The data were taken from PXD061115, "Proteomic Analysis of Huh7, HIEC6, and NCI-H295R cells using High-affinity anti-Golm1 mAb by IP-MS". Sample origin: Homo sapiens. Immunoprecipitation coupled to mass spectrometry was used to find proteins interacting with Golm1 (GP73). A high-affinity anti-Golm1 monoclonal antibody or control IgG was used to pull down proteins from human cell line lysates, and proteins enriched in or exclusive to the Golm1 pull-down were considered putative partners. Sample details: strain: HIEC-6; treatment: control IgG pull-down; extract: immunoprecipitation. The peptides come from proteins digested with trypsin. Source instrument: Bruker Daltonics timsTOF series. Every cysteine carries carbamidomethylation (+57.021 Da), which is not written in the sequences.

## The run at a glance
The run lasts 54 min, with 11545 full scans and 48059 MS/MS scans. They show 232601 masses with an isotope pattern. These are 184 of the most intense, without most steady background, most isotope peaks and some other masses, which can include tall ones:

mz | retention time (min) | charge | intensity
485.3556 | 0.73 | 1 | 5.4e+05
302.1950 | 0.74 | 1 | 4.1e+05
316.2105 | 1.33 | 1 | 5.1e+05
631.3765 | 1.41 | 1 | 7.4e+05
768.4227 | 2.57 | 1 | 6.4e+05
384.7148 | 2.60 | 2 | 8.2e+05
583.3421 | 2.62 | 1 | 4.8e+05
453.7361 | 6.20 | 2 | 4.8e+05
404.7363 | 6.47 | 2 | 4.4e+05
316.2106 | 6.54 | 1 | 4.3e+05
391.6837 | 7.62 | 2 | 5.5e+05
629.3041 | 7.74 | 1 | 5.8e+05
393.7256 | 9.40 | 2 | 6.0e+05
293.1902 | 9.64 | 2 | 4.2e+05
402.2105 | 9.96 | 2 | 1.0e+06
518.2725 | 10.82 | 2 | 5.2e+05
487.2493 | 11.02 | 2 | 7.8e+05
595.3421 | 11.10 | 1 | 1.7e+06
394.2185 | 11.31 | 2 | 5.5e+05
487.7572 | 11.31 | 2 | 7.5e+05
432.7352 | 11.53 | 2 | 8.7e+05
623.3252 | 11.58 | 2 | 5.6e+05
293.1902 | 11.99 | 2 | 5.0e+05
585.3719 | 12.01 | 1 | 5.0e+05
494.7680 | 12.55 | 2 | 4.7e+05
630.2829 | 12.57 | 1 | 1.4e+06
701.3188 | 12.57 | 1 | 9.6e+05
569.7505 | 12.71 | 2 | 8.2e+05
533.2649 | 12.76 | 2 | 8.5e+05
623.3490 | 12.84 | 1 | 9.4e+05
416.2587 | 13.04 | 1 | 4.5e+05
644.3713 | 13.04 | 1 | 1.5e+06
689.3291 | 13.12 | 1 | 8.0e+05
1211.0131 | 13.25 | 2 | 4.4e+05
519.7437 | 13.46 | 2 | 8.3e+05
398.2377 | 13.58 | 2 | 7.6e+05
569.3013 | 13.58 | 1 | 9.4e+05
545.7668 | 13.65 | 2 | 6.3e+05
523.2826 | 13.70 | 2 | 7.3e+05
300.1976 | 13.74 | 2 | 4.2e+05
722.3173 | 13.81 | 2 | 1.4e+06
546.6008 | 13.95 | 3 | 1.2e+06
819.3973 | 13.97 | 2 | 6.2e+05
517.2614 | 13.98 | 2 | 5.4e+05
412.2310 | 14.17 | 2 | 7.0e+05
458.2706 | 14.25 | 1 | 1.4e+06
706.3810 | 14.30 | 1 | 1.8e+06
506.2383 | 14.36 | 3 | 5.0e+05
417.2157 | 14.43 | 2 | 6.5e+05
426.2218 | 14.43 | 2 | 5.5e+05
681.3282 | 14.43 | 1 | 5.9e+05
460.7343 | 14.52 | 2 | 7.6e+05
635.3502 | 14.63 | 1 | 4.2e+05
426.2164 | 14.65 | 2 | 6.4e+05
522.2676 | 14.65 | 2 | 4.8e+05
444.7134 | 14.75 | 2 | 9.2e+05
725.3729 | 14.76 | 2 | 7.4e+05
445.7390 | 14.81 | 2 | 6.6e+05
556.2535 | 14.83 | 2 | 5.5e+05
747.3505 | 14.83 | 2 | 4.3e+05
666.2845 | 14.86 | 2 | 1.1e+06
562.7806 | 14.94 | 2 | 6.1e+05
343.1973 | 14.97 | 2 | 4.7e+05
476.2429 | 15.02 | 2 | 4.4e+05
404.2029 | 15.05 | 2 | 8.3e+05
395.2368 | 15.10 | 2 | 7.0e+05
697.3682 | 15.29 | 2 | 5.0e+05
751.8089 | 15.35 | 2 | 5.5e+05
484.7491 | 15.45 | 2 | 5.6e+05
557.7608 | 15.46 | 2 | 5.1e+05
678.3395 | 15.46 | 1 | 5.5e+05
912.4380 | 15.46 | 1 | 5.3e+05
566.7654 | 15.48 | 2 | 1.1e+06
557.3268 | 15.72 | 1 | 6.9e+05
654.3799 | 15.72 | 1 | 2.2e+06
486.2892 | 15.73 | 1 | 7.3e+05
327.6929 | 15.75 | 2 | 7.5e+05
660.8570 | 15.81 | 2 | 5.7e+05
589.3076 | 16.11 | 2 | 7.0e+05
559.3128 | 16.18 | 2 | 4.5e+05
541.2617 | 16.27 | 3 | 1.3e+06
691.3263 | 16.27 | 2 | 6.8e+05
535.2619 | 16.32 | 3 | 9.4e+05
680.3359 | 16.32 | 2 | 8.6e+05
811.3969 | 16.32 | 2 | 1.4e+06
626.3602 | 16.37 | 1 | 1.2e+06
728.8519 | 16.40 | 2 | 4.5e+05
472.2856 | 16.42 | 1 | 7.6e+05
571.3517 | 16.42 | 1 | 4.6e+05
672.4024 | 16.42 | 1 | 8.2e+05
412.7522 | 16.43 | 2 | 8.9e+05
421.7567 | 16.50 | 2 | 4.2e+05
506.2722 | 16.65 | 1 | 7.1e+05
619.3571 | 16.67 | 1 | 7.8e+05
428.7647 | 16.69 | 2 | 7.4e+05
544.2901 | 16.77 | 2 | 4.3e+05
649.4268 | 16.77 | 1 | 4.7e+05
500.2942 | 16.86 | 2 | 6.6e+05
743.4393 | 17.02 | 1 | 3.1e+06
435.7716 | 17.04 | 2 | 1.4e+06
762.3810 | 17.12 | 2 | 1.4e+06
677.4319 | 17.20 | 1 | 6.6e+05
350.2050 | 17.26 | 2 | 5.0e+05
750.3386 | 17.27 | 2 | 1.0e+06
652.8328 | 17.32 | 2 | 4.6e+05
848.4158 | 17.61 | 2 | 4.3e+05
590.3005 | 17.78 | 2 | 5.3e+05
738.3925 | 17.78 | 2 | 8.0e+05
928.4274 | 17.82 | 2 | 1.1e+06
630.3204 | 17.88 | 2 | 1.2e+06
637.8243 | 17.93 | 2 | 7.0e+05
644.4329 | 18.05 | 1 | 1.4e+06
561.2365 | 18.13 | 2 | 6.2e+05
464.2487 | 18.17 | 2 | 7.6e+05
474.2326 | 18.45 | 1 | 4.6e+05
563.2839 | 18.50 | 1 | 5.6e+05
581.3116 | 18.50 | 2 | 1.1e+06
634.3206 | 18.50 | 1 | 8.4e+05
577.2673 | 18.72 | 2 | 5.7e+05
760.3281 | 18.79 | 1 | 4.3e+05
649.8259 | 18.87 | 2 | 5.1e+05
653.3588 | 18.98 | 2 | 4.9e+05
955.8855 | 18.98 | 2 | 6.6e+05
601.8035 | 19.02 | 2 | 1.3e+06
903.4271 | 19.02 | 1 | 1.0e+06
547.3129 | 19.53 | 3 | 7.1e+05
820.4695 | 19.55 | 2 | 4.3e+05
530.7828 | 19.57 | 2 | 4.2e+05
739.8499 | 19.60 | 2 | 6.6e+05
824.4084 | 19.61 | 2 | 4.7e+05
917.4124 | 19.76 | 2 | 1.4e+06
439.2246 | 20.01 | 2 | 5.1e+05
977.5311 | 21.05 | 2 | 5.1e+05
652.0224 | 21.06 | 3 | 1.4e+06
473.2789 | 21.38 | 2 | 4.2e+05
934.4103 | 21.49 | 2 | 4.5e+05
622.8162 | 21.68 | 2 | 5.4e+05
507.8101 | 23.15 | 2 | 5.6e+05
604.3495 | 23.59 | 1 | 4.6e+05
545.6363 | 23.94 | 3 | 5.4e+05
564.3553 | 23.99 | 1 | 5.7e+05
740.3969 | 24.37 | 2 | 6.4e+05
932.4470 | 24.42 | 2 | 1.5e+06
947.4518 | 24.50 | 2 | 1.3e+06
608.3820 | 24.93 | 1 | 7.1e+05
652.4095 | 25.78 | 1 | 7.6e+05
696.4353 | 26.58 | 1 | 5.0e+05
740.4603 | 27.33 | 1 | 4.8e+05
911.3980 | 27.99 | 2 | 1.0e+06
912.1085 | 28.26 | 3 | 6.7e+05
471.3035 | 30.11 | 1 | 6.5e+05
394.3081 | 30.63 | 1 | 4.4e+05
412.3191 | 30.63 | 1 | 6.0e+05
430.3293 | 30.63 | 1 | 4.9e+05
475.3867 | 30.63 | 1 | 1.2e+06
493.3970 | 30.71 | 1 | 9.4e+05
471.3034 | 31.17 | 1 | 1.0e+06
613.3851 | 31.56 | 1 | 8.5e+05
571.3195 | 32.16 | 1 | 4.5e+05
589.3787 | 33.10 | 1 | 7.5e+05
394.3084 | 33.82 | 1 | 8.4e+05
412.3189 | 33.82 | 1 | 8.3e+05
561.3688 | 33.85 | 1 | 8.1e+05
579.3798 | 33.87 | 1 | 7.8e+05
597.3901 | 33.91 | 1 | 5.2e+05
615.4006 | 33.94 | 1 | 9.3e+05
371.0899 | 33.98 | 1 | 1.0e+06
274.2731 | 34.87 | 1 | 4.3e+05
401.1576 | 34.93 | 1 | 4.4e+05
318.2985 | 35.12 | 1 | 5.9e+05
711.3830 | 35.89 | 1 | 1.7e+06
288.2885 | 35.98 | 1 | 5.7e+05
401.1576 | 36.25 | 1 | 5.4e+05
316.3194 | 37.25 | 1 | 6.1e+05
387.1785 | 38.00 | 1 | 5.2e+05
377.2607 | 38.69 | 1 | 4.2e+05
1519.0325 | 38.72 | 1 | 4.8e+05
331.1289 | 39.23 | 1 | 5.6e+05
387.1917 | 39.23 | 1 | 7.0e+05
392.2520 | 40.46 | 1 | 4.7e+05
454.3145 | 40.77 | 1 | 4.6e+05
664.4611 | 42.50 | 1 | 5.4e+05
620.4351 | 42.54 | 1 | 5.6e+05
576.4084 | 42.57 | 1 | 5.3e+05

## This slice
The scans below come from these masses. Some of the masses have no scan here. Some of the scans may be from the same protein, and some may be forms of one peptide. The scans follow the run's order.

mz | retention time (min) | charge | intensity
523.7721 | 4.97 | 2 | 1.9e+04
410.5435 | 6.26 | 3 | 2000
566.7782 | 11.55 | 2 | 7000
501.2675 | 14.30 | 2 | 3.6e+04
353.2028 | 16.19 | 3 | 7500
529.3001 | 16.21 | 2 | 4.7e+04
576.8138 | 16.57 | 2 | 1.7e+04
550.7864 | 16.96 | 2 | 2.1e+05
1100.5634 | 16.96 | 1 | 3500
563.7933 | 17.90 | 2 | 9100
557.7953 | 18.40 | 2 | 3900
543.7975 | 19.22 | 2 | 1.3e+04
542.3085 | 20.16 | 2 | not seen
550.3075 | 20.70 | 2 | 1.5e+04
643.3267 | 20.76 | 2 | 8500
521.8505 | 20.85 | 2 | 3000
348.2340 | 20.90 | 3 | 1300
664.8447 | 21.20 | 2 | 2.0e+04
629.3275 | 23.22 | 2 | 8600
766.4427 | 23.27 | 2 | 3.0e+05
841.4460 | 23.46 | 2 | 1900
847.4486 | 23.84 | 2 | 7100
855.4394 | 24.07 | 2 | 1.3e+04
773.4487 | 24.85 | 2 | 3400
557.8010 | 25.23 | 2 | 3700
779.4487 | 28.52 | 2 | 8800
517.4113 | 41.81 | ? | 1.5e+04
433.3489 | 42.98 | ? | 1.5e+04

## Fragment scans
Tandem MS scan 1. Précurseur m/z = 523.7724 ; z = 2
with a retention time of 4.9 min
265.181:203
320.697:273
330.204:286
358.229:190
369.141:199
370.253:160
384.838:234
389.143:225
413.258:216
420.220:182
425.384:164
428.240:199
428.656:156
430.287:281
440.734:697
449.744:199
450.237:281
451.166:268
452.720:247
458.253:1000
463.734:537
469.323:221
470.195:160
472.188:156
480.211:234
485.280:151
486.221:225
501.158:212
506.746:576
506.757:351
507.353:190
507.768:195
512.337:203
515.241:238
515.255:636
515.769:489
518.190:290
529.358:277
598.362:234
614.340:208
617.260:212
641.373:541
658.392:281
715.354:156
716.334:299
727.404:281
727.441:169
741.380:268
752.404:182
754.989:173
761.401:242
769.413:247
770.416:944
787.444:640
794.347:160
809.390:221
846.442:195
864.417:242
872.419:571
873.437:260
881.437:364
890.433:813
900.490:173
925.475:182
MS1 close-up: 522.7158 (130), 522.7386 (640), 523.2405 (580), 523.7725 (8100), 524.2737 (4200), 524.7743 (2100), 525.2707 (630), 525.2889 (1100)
Interpretation: MQEEVVRR
Confidence in the match: 99%
Also possible: -
Source protein: Plectin (PLEC, Q15149)
Peaks accounted for: 265.181 is y4 2+, 320.697 is y5-H2O 2+, 389.143 is b3, 413.258 is y3-NH3, 430.287 is y3, 449.744 is y7-NH3 2+, 458.253 is y7 2+, 486.221 is int. QEEV, 501.158 is b4-NH3, 512.337 is y4-NH3, 515.255 is parent-NH3 2+, 518.190 is b4, 529.358 is y4, 617.260 is b5, 641.373 is y5-NH3, 658.392 is y5, 716.334 is b6, 770.416 is y6-NH3, 787.444 is y6, 872.419 is b7

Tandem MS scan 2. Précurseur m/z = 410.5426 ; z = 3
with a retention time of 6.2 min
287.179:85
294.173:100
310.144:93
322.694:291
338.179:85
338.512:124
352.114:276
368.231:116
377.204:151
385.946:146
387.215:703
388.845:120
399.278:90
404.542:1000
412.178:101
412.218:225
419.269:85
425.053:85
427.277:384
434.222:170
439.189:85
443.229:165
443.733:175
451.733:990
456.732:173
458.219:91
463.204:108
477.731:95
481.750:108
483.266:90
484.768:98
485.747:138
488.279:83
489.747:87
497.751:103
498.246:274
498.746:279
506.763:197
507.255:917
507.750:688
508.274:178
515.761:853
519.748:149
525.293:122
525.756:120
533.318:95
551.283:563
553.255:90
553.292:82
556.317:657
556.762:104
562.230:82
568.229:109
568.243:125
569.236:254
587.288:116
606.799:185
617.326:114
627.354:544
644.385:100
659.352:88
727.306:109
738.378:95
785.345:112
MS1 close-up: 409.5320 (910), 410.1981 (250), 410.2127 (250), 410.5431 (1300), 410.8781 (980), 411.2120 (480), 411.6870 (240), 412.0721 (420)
Interpretation: QAQEEAERLR
Confidence in the match: 99%
Also possible: -
Source protein: Plectin (PLEC, Q15149)
Peaks accounted for: 287.179 is y4 2+, 310.144 is b3-H2O, 322.694 is y5 2+, 387.215 is y6 2+, 404.542 is parent-H2O 3+, 427.277 is y3-NH3, 439.189 is b4-H2O, 443.229 is y7-NH3 2+, 443.733 is y7-NH3 2+ iso1, 451.733 is y7 2+, 463.204 is b8-NH3 2+, 506.763 is y8-H2O 2+, 507.255 is y8-NH3 2+, 515.761 is y8 2+, 519.748 is b9-NH3 2+, 551.283 is y9 2+, 556.317 is y4-NH3, 568.243 is b5-H2O, 627.354 is y5-NH3, 644.385 is y5

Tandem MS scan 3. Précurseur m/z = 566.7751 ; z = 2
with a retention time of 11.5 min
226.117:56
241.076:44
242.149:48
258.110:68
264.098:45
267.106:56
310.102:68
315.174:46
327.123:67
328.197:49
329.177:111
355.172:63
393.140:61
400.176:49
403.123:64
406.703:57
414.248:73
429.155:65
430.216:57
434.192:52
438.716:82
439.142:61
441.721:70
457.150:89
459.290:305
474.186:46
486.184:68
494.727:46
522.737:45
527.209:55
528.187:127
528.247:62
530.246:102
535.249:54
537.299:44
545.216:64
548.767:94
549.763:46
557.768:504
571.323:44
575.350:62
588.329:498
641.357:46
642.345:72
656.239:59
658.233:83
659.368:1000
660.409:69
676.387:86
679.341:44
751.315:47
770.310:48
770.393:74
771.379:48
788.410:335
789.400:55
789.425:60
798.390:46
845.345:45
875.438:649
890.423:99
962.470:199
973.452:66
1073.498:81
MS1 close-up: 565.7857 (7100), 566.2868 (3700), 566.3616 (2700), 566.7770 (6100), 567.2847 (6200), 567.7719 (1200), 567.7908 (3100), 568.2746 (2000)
Interpretation: (ac)-QSSEAEIQAK
Confidence in the match: 90%
Also possible: -
Source protein: Plectin (PLEC, Q15149)
Peaks accounted for: 241.076 is b2-NH3, 242.149 is int. IQ, 258.110 is b2, 327.123 is b3-H2O, 328.197 is y3-H2O, 329.177 is y3-NH3, 457.150 is b4-NH3, 459.290 is y4, 474.186 is b4, 527.209 is b5-H2O, 528.187 is b5-NH3, 545.216 is b5, 557.768 is parent-H2O 2+, 588.329 is y5, 641.357 is y6-H2O, 642.345 is y6-NH3, 656.239 is b6-H2O, 659.368 is y6, 770.310 is b7-NH3, 770.393 is y7-H2O, 771.379 is y7-NH3, 788.410 is y7, 875.438 is y8, 962.470 is y9

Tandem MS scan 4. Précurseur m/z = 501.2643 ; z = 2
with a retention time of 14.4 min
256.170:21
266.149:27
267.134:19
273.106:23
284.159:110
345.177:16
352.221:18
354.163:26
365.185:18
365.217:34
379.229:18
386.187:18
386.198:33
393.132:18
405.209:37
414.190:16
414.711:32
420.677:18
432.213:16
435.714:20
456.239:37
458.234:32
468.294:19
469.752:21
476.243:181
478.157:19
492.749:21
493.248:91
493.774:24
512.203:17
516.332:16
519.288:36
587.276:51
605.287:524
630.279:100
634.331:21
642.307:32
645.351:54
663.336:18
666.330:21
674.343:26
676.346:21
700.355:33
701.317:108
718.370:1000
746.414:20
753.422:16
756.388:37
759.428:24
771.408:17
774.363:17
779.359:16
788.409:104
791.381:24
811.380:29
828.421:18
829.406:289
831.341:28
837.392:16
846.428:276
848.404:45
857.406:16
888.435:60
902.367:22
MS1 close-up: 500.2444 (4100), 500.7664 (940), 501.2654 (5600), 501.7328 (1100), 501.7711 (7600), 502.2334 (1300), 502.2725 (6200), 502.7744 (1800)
Interpretation: (ac)-LQLEATER
Confidence in the match: 85%
Also possible: anything else [15%]
Source protein: Plectin (PLEC, Q15149)
Peaks accounted for: 266.149 is b2-H2O, 267.134 is b2-NH3, 284.159 is b2, 379.229 is b3-H2O, 405.209 is y3, 414.711 is y7-H2O 2+, 458.234 is y4-H2O, 476.243 is y4, 492.749 is parent-NH3 2+, 587.276 is y5-H2O, 605.287 is y5, 700.355 is y6-H2O, 718.370 is y6, 828.421 is y7-H2O, 829.406 is y7-NH3, 846.428 is y7

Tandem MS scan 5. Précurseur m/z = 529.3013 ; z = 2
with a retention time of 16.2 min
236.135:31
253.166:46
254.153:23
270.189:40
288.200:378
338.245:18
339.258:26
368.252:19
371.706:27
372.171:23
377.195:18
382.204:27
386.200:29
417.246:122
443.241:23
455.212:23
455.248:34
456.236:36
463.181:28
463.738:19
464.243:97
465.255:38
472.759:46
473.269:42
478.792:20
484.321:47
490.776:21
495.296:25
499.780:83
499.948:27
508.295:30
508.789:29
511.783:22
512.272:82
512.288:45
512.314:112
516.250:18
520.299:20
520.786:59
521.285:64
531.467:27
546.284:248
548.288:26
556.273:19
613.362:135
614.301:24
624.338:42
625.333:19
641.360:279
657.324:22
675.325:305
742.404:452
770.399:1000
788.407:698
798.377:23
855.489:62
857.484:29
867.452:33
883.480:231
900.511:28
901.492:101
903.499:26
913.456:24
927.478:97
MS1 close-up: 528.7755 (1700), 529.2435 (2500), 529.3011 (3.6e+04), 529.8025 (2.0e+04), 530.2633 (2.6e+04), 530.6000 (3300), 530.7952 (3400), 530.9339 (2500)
Interpretation: LRIEEEIR
Confidence in the match: 99%
Also possible: -
Source protein: Plectin (PLEC, Q15149)
Peaks accounted for: 253.166 is b2-NH3, 270.189 is b2, 288.200 is y2, 372.171 is int. IEE, 417.246 is y3, 464.243 is y7-NH3 2+, 472.759 is y7 2+, 484.321 is a4, 512.314 is b4, 520.299 is parent-H2O 2+, 520.786 is parent-NH3 2+, 521.285 is parent-NH3 2+ iso1, 546.284 is y4, 613.362 is a5, 641.360 is b5, 675.325 is y5, 742.404 is a6, 770.399 is b6, 788.407 is y6, 855.489 is a7, 883.480 is b7, 927.478 is y7-NH3

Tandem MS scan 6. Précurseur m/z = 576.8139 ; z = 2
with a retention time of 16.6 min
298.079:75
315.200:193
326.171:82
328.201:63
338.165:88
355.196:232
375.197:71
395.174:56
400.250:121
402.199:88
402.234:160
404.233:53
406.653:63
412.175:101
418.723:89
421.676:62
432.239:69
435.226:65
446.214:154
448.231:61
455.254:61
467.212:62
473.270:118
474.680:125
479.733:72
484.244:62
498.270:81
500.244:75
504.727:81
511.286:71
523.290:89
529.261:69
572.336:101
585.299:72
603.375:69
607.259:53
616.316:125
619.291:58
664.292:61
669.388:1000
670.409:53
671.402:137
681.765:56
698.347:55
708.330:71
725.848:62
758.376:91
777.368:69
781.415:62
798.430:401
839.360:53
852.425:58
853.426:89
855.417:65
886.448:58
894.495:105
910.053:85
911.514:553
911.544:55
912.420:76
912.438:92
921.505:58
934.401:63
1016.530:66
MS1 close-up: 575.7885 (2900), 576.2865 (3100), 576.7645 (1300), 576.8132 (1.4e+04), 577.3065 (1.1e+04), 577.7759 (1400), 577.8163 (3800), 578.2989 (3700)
Interpretation: (ac)-AQLEPVASPAK
Confidence in the match: 85%
Also possible: anything else [15%]
Source protein: Plectin (PLEC, Q15149)
Peaks accounted for: 315.200 is y3, 326.171 is int. EPV, 338.165 is b3-NH3, 355.196 is b3, 402.234 is y4, 455.254 is y5-H2O, 467.212 is b4-NH3, 473.270 is y5, 484.244 is b4, 511.286 is y10-H2O 2+, 572.336 is y6, 669.388 is y7, 781.415 is y8-NH3, 798.430 is y8, 894.495 is y9-NH3, 911.514 is y9

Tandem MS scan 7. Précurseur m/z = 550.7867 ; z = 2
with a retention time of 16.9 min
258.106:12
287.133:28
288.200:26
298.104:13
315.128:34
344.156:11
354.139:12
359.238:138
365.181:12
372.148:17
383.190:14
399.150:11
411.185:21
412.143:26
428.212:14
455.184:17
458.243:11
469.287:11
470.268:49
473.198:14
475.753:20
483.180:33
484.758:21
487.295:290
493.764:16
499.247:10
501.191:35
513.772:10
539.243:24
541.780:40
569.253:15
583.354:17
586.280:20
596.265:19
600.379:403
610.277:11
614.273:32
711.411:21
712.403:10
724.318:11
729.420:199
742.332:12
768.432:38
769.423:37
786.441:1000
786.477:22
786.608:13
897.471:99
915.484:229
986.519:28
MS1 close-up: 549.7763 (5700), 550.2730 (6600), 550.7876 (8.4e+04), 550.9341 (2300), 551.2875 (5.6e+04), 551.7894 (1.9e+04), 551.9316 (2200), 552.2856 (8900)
Interpretation: GGAEGELQALR
Confidence in the match: 99%
Also possible: -
Source protein: Plectin (PLEC, Q15149)
Peaks accounted for: 258.106 is int. GAE, 287.133 is a4, 288.200 is y2, 315.128 is b4, 344.156 is a5, 354.139 is b5-H2O, 359.238 is y3, 372.148 is b5, 428.212 is int. GELQ, 458.243 is y8 2+, 469.287 is y4-H2O, 470.268 is y4-NH3, 473.198 is a6, 483.180 is b6-H2O, 484.758 is y9-H2O 2+, 487.295 is y4, 493.764 is y9 2+, 501.191 is b6, 541.780 is parent-H2O 2+, 583.354 is y5-NH3, 586.280 is a7, 596.265 is b7-H2O, 600.379 is y5, 614.273 is b7, 711.411 is y6-H2O, 724.318 is b8-H2O, 729.420 is y6, 742.332 is b8, 768.432 is y7-H2O, 786.441 is y7, 897.471 is y8-H2O, 915.484 is y8, 986.519 is y9

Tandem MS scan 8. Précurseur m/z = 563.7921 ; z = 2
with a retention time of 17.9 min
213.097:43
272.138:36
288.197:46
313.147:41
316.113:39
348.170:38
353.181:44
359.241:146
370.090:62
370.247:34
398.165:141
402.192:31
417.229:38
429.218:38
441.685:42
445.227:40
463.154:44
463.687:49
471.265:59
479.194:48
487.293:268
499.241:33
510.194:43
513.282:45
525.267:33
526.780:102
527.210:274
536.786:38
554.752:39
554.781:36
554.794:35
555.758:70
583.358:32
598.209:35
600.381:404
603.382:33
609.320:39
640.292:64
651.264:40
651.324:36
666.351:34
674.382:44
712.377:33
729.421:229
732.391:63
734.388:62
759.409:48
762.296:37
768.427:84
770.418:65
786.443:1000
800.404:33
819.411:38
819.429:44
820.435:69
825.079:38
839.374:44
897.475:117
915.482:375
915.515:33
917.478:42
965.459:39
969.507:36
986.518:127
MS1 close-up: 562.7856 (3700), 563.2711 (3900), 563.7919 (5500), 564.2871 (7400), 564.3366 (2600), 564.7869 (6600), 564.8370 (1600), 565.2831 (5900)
Relative to scan 7, this peptide measures about 26.01 Da heavier. Shared peaks include that scan's y2, y3, y4, y5, y6, y7, y8 and y9. Shifted by that mass: scan 7's b5 to 398.165, b6 to 527.210, b7 to 640.292.
Interpretation: (+26)-GGAEGELQALR
Confidence in the match: 90%
Also possible: -
Source protein: Plectin (PLEC, Q15149)
Peaks accounted for: 288.197 is y2, 316.113 is int. EGE, 359.241 is y3, 398.165 is b5, 487.293 is y4, 527.210 is b6, 554.794 is parent-H2O 2+, 583.358 is y5-NH3, 600.381 is y5, 640.292 is b7, 729.421 is y6, 768.427 is y7-H2O, 786.443 is y7, 839.374 is b9, 897.475 is y8-H2O, 915.482 is y8, 969.507 is y9-NH3, 986.518 is y9

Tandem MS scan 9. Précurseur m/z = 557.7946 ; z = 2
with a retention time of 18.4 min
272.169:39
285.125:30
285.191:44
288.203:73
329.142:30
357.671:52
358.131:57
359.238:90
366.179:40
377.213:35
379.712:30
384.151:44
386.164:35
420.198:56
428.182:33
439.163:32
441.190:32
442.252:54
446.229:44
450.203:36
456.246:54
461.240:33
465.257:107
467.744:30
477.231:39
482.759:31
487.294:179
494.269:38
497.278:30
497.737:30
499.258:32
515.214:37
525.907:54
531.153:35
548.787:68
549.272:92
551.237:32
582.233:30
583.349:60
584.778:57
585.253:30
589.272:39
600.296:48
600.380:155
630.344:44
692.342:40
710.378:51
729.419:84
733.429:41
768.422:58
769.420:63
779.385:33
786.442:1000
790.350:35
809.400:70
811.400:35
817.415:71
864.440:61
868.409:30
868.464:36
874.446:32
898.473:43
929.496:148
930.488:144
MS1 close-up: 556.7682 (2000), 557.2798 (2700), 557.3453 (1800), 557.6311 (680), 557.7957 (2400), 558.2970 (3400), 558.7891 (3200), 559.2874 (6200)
Against scan 7, the neutral mass is about 14.02 Da heavier. Recurring here: scan 7's y2, y3, y4, y5, y6 and y7. Shifted by that mass, divided by the ion's charge: scan 7's b4 to 329.142, b5 to 386.164, y8 to 929.496, y8 2+ to 465.257.
Interpretation: GGAE(me)GELQALR
Confidence in the match: 90%
Also possible: -
Source protein: Plectin (PLEC, Q15149)
Peaks accounted for: 288.203 is y2, 329.142 is b4, 359.238 is y3, 386.164 is b5, 456.246 is y8-H2O 2+, 465.257 is y8 2+, 487.294 is y4, 548.787 is parent-H2O 2+, 549.272 is parent-NH3 2+, 583.349 is y5-NH3, 600.380 is y5, 729.419 is y6, 768.422 is y7-H2O, 769.420 is y7-NH3, 786.442 is y7, 929.496 is y8

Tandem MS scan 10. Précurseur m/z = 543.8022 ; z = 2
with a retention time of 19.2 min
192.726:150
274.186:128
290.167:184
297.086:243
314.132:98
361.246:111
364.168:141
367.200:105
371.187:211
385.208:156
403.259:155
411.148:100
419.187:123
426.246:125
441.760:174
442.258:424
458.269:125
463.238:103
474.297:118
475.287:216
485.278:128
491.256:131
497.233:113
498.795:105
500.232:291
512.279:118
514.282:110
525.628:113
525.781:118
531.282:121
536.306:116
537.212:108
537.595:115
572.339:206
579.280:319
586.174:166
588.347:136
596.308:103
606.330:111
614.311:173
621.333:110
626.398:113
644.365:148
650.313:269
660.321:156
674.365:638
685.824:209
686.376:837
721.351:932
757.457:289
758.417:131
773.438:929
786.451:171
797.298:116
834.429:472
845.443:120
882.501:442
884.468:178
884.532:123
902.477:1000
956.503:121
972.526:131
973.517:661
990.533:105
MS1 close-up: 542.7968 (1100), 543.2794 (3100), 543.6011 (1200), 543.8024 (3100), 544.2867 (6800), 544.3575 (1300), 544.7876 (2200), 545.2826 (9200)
Interpretation: LAEVEAALE(me)K
Confidence in the match: 85%
Also possible: anything else [15%]
Source protein: Plectin (PLEC, Q15149)
Peaks accounted for: 290.167 is y2, 385.208 is int. EAAL, 403.259 is y3, 474.297 is y4, 674.365 is y6, 773.438 is y7, 884.468 is y8-H2O, 902.477 is y8, 956.503 is y9-NH3, 973.517 is y9

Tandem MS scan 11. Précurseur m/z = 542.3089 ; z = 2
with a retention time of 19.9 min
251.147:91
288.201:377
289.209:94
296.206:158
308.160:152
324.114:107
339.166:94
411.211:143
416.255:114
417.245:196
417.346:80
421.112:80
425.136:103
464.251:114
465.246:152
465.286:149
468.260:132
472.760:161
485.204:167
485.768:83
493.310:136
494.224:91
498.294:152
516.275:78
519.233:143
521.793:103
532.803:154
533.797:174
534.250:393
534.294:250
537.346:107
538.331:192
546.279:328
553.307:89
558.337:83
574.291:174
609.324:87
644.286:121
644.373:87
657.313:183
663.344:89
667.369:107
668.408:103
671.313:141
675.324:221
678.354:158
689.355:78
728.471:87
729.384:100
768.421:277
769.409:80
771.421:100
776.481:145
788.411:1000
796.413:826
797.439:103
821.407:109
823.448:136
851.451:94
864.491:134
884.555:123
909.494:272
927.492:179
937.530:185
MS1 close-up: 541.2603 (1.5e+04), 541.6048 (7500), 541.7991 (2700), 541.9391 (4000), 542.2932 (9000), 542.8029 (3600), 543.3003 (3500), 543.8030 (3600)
Relative to scan 5, the neutral mass is about 26.02 Da heavier. Shared peaks include scan 5's y2, y3, y4, y5, y6 and y7 2+. Moved by the same mass: scan 5's b2 to 296.206, b4 to 538.331, b5 to 667.369, b6 to 796.413, b7 to 909.494.
Interpretation: (+26)-LRIEEEIR
Confidence in the match: 85%
Also possible: anything else [15%]
Source protein: Plectin (PLEC, Q15149)
Peaks accounted for: 288.201 is y2, 296.206 is b2, 417.245 is y3, 464.251 is y7-NH3 2+, 472.760 is y7 2+, 533.797 is parent-NH3 2+, 538.331 is b4, 546.279 is y4, 657.313 is y5-H2O, 667.369 is b5, 675.324 is y5, 768.421 is a6, 788.411 is y6, 796.413 is b6, 909.494 is b7, 927.492 is y7-NH3

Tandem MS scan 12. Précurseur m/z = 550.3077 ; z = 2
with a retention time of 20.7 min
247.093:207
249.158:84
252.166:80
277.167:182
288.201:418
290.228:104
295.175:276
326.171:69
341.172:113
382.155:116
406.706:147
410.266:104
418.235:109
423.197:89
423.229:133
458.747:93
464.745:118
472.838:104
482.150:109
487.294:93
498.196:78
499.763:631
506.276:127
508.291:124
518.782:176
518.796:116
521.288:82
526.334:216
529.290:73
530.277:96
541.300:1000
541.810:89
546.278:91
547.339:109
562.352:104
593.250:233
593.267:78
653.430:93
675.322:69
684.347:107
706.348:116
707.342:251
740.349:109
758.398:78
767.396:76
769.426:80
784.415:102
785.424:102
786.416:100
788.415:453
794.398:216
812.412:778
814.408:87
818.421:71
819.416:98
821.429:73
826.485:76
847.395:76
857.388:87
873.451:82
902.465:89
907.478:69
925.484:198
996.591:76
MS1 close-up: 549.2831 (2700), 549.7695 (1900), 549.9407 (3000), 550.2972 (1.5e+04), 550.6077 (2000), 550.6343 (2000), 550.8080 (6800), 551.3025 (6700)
Relative to scan 5, this peptide measures about 42.01 Da heavier. Shared peaks include that scan's y2, y4, y5 and y6. Shifted by that mass: that scan's b6 to 812.412, b7 to 925.484.
Interpretation: (ac)-LRIEEEIR
Confidence in the match: 80%
Also possible: anything else [20%]
Source protein: Plectin (PLEC, Q15149), if the peptide is right
Peaks accounted for: 288.201 is y2, 295.175 is b2-NH3, 406.706 is b6 2+, 541.300 is parent-H2O 2+, 546.278 is y4, 675.322 is y5, 784.415 is a6, 785.424 is a6 iso1, 788.415 is y6, 794.398 is b6-H2O, 812.412 is b6, 907.478 is b7-H2O, 925.484 is b7

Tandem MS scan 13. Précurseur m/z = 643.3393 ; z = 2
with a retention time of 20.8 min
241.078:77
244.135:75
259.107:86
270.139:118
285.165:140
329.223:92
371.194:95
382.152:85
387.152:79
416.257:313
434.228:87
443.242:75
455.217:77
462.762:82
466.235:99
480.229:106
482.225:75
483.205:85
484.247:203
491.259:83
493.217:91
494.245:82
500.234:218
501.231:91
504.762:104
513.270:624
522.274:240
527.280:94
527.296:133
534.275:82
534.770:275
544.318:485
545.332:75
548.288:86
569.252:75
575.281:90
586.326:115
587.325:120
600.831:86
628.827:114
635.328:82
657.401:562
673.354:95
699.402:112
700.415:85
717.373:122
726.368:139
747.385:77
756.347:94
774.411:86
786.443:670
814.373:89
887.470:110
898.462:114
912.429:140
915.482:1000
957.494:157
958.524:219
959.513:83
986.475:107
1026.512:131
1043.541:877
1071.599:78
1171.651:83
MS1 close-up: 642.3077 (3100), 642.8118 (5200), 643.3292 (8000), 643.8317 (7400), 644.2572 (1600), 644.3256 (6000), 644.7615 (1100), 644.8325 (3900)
Interpretation: (ac)-SIQEELQQLR
Confidence in the match: 75%
Also possible: anything else [25%]
Source protein: Plectin (PLEC, Q15149), if the peptide is right
Peaks accounted for: 371.194 is b3, 387.152 is int. QEE, 416.257 is y3, 482.225 is b4-H2O, 483.205 is b4-NH3, 500.234 is b4, 513.270 is y8-H2O 2+, 522.274 is y8 2+, 527.296 is y4-NH3, 544.318 is y4, 657.401 is y5, 786.443 is y6, 898.462 is y7-NH3, 915.482 is y7, 1026.512 is y8-NH3, 1043.541 is y8

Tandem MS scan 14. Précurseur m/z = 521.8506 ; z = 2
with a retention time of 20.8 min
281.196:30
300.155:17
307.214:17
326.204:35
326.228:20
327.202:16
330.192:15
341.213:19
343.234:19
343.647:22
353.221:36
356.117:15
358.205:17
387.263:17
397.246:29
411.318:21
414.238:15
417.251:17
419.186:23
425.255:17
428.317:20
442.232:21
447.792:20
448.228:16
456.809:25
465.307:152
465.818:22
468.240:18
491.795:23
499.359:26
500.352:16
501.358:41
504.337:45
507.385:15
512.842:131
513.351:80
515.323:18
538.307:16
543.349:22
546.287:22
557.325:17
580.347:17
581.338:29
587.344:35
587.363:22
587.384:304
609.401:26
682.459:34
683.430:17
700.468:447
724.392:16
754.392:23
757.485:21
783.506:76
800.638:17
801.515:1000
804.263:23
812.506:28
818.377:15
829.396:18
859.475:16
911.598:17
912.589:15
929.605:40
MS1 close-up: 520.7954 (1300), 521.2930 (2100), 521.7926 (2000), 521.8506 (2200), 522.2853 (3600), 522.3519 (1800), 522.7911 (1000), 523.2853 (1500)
Interpretation: LKTISLVIR
Confidence in the match: 99%
Also possible: -
Source protein: Plectin (PLEC, Q15149)
Peaks accounted for: 326.204 is b3-NH3, 343.234 is b3, 465.307 is y8 2+, 500.352 is y4, 512.842 is parent-H2O 2+, 543.349 is b5, 587.384 is y5, 682.459 is y6-H2O, 700.468 is y6, 783.506 is y7-H2O, 801.515 is y7, 911.598 is y8-H2O, 912.589 is y8-NH3, 929.605 is y8

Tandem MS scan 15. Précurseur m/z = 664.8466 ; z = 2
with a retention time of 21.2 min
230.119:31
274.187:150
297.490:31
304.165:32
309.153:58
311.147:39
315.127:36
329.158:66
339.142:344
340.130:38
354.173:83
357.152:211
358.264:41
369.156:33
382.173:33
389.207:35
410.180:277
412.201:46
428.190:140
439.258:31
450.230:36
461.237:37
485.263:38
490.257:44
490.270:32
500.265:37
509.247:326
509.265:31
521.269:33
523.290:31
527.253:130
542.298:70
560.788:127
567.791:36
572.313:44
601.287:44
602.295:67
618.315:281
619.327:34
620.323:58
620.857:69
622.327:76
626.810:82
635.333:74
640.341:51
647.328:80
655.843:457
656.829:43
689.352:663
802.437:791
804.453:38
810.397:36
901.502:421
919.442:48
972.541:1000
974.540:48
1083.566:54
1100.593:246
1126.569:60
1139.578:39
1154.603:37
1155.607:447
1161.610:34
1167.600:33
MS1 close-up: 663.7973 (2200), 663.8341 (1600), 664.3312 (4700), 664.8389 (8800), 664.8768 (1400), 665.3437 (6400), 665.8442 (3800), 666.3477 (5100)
Interpretation: (ac)-WQAVLAQTDVR
Confidence in the match: 85%
Also possible: anything else [15%]
Source protein: Plectin (PLEC, Q15149)
Peaks accounted for: 274.187 is y2, 329.158 is a2, 339.142 is b2-H2O, 340.130 is b2-NH3, 357.152 is b2, 389.207 is y3, 410.180 is b3-H2O, 428.190 is b3, 490.257 is y4, 509.247 is b4-H2O, 527.253 is b4, 542.298 is y10-NH3 2+, 601.287 is y5-NH3, 618.315 is y5, 622.327 is b5-H2O, 640.341 is b5, 655.843 is parent-H2O 2+, 689.352 is y6, 802.437 is y7, 901.502 is y8, 972.541 is y9, 1083.566 is y10-NH3, 1100.593 is y10

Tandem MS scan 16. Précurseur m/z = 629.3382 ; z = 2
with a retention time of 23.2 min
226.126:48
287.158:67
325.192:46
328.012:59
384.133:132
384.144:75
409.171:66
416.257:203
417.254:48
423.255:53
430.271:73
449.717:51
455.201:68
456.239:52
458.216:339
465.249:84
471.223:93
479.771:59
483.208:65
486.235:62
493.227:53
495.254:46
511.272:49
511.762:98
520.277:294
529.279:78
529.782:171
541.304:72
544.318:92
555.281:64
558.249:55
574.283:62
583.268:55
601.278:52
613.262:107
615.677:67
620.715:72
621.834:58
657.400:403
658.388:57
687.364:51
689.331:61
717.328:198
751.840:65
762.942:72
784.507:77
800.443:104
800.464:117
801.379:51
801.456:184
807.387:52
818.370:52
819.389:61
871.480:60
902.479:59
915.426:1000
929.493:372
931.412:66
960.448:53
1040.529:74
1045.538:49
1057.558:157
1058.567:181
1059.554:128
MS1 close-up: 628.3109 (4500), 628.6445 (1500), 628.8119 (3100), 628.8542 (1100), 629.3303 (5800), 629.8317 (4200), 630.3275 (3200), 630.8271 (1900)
Interpretation: SIQEE(me)LQQLR
Confidence in the match: 85%
Also possible: anything else [15%]
Source protein: Plectin (PLEC, Q15149)
Peaks accounted for: 416.257 is y3, 456.239 is y7-H2O 2+, 458.216 is b4, 465.249 is y7 2+, 520.277 is y8-H2O 2+, 529.279 is y8 2+, 544.318 is y4, 583.268 is b5-H2O, 601.278 is b5, 657.400 is y5, 800.464 is y6, 929.493 is y7, 1040.529 is y8-NH3, 1057.558 is y8, 1058.567 is y8 iso1

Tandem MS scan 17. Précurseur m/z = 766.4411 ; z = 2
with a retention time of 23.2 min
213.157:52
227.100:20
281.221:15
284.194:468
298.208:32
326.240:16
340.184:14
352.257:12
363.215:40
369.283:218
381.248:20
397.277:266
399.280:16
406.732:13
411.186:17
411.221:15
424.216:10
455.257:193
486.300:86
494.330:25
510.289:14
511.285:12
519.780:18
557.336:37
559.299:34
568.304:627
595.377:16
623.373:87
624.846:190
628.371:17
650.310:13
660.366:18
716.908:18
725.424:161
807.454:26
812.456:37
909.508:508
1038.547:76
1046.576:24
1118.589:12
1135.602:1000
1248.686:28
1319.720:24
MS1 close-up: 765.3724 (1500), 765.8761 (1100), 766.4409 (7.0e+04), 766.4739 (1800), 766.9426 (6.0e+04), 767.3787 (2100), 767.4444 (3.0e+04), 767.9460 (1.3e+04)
Interpretation: VLALPEPSPAAPTLR
Confidence in the match: 99%
Also possible: -
Source protein: Plectin (PLEC, Q15149)
Peaks accounted for: 213.157 is b2, 227.100 is int. PE, 284.194 is b3, 298.208 is int. LAL, 340.184 is int. LPE, 363.215 is y7 2+, 369.283 is a4, 397.277 is b4, 406.732 is y8 2+, 411.186 is int. PEPS, 411.221 is int. ALPE, 424.216 is int. PSPAA, 455.257 is y9 2+, 486.300 is y4, 494.330 is b5, 519.780 is y10 2+, 557.336 is y5, 559.299 is y11-H2O 2+, 568.304 is y11 2+, 595.377 is a6, 623.373 is b6, 624.846 is y12 2+, 628.371 is y6, 660.366 is y13 2+, 716.908 is y14 2+, 725.424 is y7, 807.454 is b8, 812.456 is y8, 909.508 is y9, 1038.547 is y10, 1046.576 is b11, 1135.602 is y11, 1248.686 is y12, 1319.720 is y13

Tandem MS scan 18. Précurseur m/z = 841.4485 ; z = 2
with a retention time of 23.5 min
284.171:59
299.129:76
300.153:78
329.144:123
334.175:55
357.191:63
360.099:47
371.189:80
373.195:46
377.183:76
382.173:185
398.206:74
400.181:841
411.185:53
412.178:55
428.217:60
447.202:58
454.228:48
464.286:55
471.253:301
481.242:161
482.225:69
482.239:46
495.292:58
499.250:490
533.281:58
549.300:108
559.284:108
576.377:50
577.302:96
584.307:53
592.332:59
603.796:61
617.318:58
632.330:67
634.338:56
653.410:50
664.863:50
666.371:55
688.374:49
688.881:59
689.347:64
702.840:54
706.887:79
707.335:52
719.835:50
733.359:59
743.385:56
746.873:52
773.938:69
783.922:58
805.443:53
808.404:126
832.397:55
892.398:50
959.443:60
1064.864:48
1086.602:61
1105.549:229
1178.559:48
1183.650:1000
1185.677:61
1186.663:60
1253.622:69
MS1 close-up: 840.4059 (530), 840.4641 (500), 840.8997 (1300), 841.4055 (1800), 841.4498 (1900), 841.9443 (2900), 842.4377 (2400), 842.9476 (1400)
Interpretation: EAQAVPATLPE(me)LEATK
Confidence in the match: 20%
Also possible: EAQAVPATLPELE(me)ATK [20%]; anything else [60%]
Localization is not certain.
Source protein: Plectin (PLEC, Q15149), if the peptide is right
Peaks accounted for (best match): 329.144 is b3, 382.173 is b4-H2O, 400.181 is b4, 471.253 is a5, 481.242 is b5-H2O, 482.225 is b5-NH3, 499.250 is b5, 592.332 is y11 2+, 1086.602 is y10, 1183.650 is y11

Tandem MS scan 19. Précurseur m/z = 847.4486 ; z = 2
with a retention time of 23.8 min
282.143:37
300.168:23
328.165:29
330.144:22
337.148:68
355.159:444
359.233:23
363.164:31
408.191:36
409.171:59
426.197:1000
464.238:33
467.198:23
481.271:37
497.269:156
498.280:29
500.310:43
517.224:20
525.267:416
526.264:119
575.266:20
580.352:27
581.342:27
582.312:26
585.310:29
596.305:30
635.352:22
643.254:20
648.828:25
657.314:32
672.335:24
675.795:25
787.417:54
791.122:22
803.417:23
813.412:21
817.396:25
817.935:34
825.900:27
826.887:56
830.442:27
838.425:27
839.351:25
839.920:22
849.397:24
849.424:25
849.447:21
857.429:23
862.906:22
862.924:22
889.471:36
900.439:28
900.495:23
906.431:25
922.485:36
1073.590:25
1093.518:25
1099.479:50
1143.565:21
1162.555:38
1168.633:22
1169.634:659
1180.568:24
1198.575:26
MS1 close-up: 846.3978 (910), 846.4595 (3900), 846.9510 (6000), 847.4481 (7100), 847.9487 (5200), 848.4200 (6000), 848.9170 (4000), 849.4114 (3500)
Interpretation: (+26)-EAQAVPATLPELEATK
Confidence in the match: 40%
Also possible: anything else [60%]
Source protein: Plectin (PLEC, Q15149), if the peptide is right
Peaks accounted for: 337.148 is b3-H2O, 355.159 is b3, 408.191 is b4-H2O, 409.171 is b4-NH3, 426.197 is b4, 497.269 is a5, 525.267 is b5, 787.417 is y7, 889.471 is b9-H2O, 900.495 is y8, 1169.634 is y11

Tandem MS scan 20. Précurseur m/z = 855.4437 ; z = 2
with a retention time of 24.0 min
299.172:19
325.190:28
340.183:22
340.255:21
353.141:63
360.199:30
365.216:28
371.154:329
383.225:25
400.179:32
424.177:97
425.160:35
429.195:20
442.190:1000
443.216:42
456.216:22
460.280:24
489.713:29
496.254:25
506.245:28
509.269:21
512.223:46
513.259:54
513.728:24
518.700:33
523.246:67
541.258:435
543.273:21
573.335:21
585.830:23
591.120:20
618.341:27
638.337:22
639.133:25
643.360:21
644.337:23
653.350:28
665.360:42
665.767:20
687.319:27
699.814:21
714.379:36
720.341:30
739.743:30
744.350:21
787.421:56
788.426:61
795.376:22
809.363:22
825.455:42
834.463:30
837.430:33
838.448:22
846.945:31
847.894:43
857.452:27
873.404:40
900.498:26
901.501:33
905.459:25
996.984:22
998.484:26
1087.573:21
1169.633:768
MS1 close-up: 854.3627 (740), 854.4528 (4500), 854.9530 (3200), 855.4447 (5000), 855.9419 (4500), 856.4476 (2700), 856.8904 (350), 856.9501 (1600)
Interpretation: (ac)-EAQAVPATLPELEATK
Confidence in the match: 40%
Also possible: anything else [60%]
Source protein: Plectin (PLEC, Q15149), if the peptide is right
Peaks accounted for: 340.183 is int. LPE, 353.141 is b3-H2O, 371.154 is b3, 383.225 is int. PATL, 424.177 is b4-H2O, 425.160 is b4-NH3, 442.190 is b4, 523.246 is b5-H2O, 541.258 is b5, 787.421 is y7, 900.498 is y8, 905.459 is b9-H2O, 1169.633 is y11

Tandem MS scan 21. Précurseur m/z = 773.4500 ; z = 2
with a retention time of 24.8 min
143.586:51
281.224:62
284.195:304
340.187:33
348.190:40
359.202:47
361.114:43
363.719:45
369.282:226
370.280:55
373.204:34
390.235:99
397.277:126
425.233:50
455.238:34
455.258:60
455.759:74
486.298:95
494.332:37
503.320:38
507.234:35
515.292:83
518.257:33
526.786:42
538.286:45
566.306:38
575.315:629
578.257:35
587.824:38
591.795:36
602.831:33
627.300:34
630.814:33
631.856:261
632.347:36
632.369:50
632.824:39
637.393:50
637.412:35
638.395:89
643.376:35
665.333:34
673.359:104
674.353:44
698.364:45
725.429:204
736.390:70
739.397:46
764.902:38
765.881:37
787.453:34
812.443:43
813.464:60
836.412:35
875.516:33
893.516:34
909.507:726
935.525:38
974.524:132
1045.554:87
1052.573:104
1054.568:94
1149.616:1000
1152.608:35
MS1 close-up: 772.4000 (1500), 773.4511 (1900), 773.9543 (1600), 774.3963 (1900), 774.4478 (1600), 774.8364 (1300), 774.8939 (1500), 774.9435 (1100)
Interpretation: VLALPE(me)PSPAAPTLR
Confidence in the match: 40%
Also possible: anything else [60%]
Source protein: Plectin (PLEC, Q15149), if the peptide is right
Peaks accounted for: 284.195 is b3, 369.282 is a4, 397.277 is b4, 455.258 is y9 2+, 486.298 is y4, 494.332 is b5, 526.786 is y10 2+, 566.306 is y11-H2O 2+, 575.315 is y11 2+, 631.856 is y12 2+, 637.393 is b6, 725.429 is y7, 812.443 is y8, 909.507 is y9, 1052.573 is y10, 1149.616 is y11

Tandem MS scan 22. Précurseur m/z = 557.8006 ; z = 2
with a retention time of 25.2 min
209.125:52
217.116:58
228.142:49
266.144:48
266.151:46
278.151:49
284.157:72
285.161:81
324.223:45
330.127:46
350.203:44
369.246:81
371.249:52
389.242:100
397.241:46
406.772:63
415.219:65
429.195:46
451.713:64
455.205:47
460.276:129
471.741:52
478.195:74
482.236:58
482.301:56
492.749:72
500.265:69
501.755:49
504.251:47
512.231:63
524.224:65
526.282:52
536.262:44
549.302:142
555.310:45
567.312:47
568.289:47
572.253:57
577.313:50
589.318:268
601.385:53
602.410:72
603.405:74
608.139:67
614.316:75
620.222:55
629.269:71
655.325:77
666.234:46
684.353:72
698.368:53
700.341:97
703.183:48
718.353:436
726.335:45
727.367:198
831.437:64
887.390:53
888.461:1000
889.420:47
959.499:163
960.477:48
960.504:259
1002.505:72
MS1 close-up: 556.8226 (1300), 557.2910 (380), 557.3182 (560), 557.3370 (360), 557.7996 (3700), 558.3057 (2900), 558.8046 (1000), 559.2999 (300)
Interpretation: (ac)-LAEVEAALEK
Confidence in the match: 35%
Also possible: anything else [65%]
Source protein: Plectin (PLEC, Q15149), if the peptide is right
Peaks accounted for: 209.125 is b2-H2O, 389.242 is y3, 429.195 is int. AEVE, 460.276 is y4, 471.741 is y9-NH3 2+, 655.325 is b6, 888.461 is y8, 959.499 is y9

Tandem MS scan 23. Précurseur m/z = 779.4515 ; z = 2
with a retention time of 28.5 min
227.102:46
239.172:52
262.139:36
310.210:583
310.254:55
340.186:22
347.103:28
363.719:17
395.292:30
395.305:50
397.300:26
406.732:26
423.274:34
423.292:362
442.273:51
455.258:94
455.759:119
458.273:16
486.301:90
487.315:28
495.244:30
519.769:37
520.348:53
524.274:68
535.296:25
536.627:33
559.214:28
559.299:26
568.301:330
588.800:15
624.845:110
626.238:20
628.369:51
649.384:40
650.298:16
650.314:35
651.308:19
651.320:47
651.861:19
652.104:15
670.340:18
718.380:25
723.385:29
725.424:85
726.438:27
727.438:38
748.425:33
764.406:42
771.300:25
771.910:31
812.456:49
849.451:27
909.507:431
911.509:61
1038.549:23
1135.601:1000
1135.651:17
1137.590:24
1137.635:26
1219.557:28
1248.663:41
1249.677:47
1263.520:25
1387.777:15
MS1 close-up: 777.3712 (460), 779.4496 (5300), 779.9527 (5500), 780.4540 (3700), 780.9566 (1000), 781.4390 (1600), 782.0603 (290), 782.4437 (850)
Compared with scan 17, the neutral mass is about 26.02 Da heavier. Shared peaks include that scan's y8, y8 2+, y9, y9 2+, y10, y11, y11 2+ and y12 2+. Moved by the same mass: scan 17's b2 to 239.172, b3 to 310.210, b4 to 423.292, b5 to 520.348, b6 to 649.384.
Interpretation: (+26)-VLALPEPSPAAPTLR
Confidence in the match: 90%
Also possible: -
Source protein: Plectin (PLEC, Q15149)
Peaks accounted for: 227.102 is int. PE, 239.172 is b2, 310.210 is b3, 340.186 is int. LPE, 406.732 is y8 2+, 423.292 is b4, 455.258 is y9 2+, 486.301 is y4, 520.348 is b5, 559.299 is y11-H2O 2+, 568.301 is y11 2+, 624.845 is y12 2+, 628.369 is y6, 649.384 is b6, 725.424 is y7, 812.456 is y8, 909.507 is y9, 1038.549 is y10, 1135.601 is y11

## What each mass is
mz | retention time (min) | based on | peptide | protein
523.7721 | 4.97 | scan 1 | MQEEVVRR | PLEC
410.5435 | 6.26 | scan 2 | QAQEEAERLR | PLEC
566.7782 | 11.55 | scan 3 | (ac)-QSSEAEIQAK | PLEC
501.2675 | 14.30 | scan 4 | (ac)-LQLEATER | PLEC
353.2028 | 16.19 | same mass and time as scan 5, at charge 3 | LRIEEEIR | PLEC
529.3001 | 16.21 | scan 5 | LRIEEEIR | PLEC
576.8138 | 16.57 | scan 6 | (ac)-AQLEPVASPAK | PLEC
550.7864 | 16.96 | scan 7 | GGAEGELQALR | PLEC
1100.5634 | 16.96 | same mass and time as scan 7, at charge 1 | GGAEGELQALR | PLEC
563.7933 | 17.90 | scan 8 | (+26)-GGAEGELQALR | PLEC
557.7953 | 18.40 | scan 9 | GGAE(me)GELQALR | PLEC
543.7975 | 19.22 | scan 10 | LAEVEAALE(me)K | PLEC
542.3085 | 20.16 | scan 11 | (+26)-LRIEEEIR | PLEC
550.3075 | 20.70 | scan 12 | (ac)-LRIEEEIR (uncertain) | PLEC, if the peptide is right
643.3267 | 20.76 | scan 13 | (ac)-SIQEELQQLR (uncertain) | PLEC, if the peptide is right
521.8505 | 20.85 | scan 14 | LKTISLVIR | PLEC
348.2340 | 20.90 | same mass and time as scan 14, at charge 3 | LKTISLVIR | PLEC
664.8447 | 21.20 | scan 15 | (ac)-WQAVLAQTDVR | PLEC
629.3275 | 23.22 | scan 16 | SIQEE(me)LQQLR | PLEC
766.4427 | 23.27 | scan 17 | VLALPEPSPAAPTLR | PLEC
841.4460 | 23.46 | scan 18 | EAQAVPATLPE(me)LEATK (only a guess) | PLEC, if the peptide is right
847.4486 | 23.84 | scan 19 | (+26)-EAQAVPATLPELEATK (only a guess) | PLEC, if the peptide is right
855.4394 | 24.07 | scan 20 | (ac)-EAQAVPATLPELEATK (only a guess) | PLEC, if the peptide is right
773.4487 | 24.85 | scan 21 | VLALPE(me)PSPAAPTLR (only a guess) | PLEC, if the peptide is right
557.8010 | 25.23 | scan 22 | (ac)-LAEVEAALEK (only a guess) | PLEC, if the peptide is right
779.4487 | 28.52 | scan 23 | (+26)-VLALPEPSPAAPTLR | PLEC
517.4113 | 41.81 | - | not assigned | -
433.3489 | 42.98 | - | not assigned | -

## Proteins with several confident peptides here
- Scans 1, 2, 3, 4, 5, 6, 7, 8, 9, 10, 11, 14, 15, 16, 17 and 23: 12 peptides of Plectin (PLEC, Q15149). These scans cover residues 1187-1201, 1225-1233, 1325-1335, 1428-1438, 1499-1508, 1534-1541, 1554-1573, 1585-1592, 1596-1603, 1606-1616 and 1628-1637 of its 4684 residues. Scans 12, 13, 18, 19, 20, 21 and 22 may belong here too.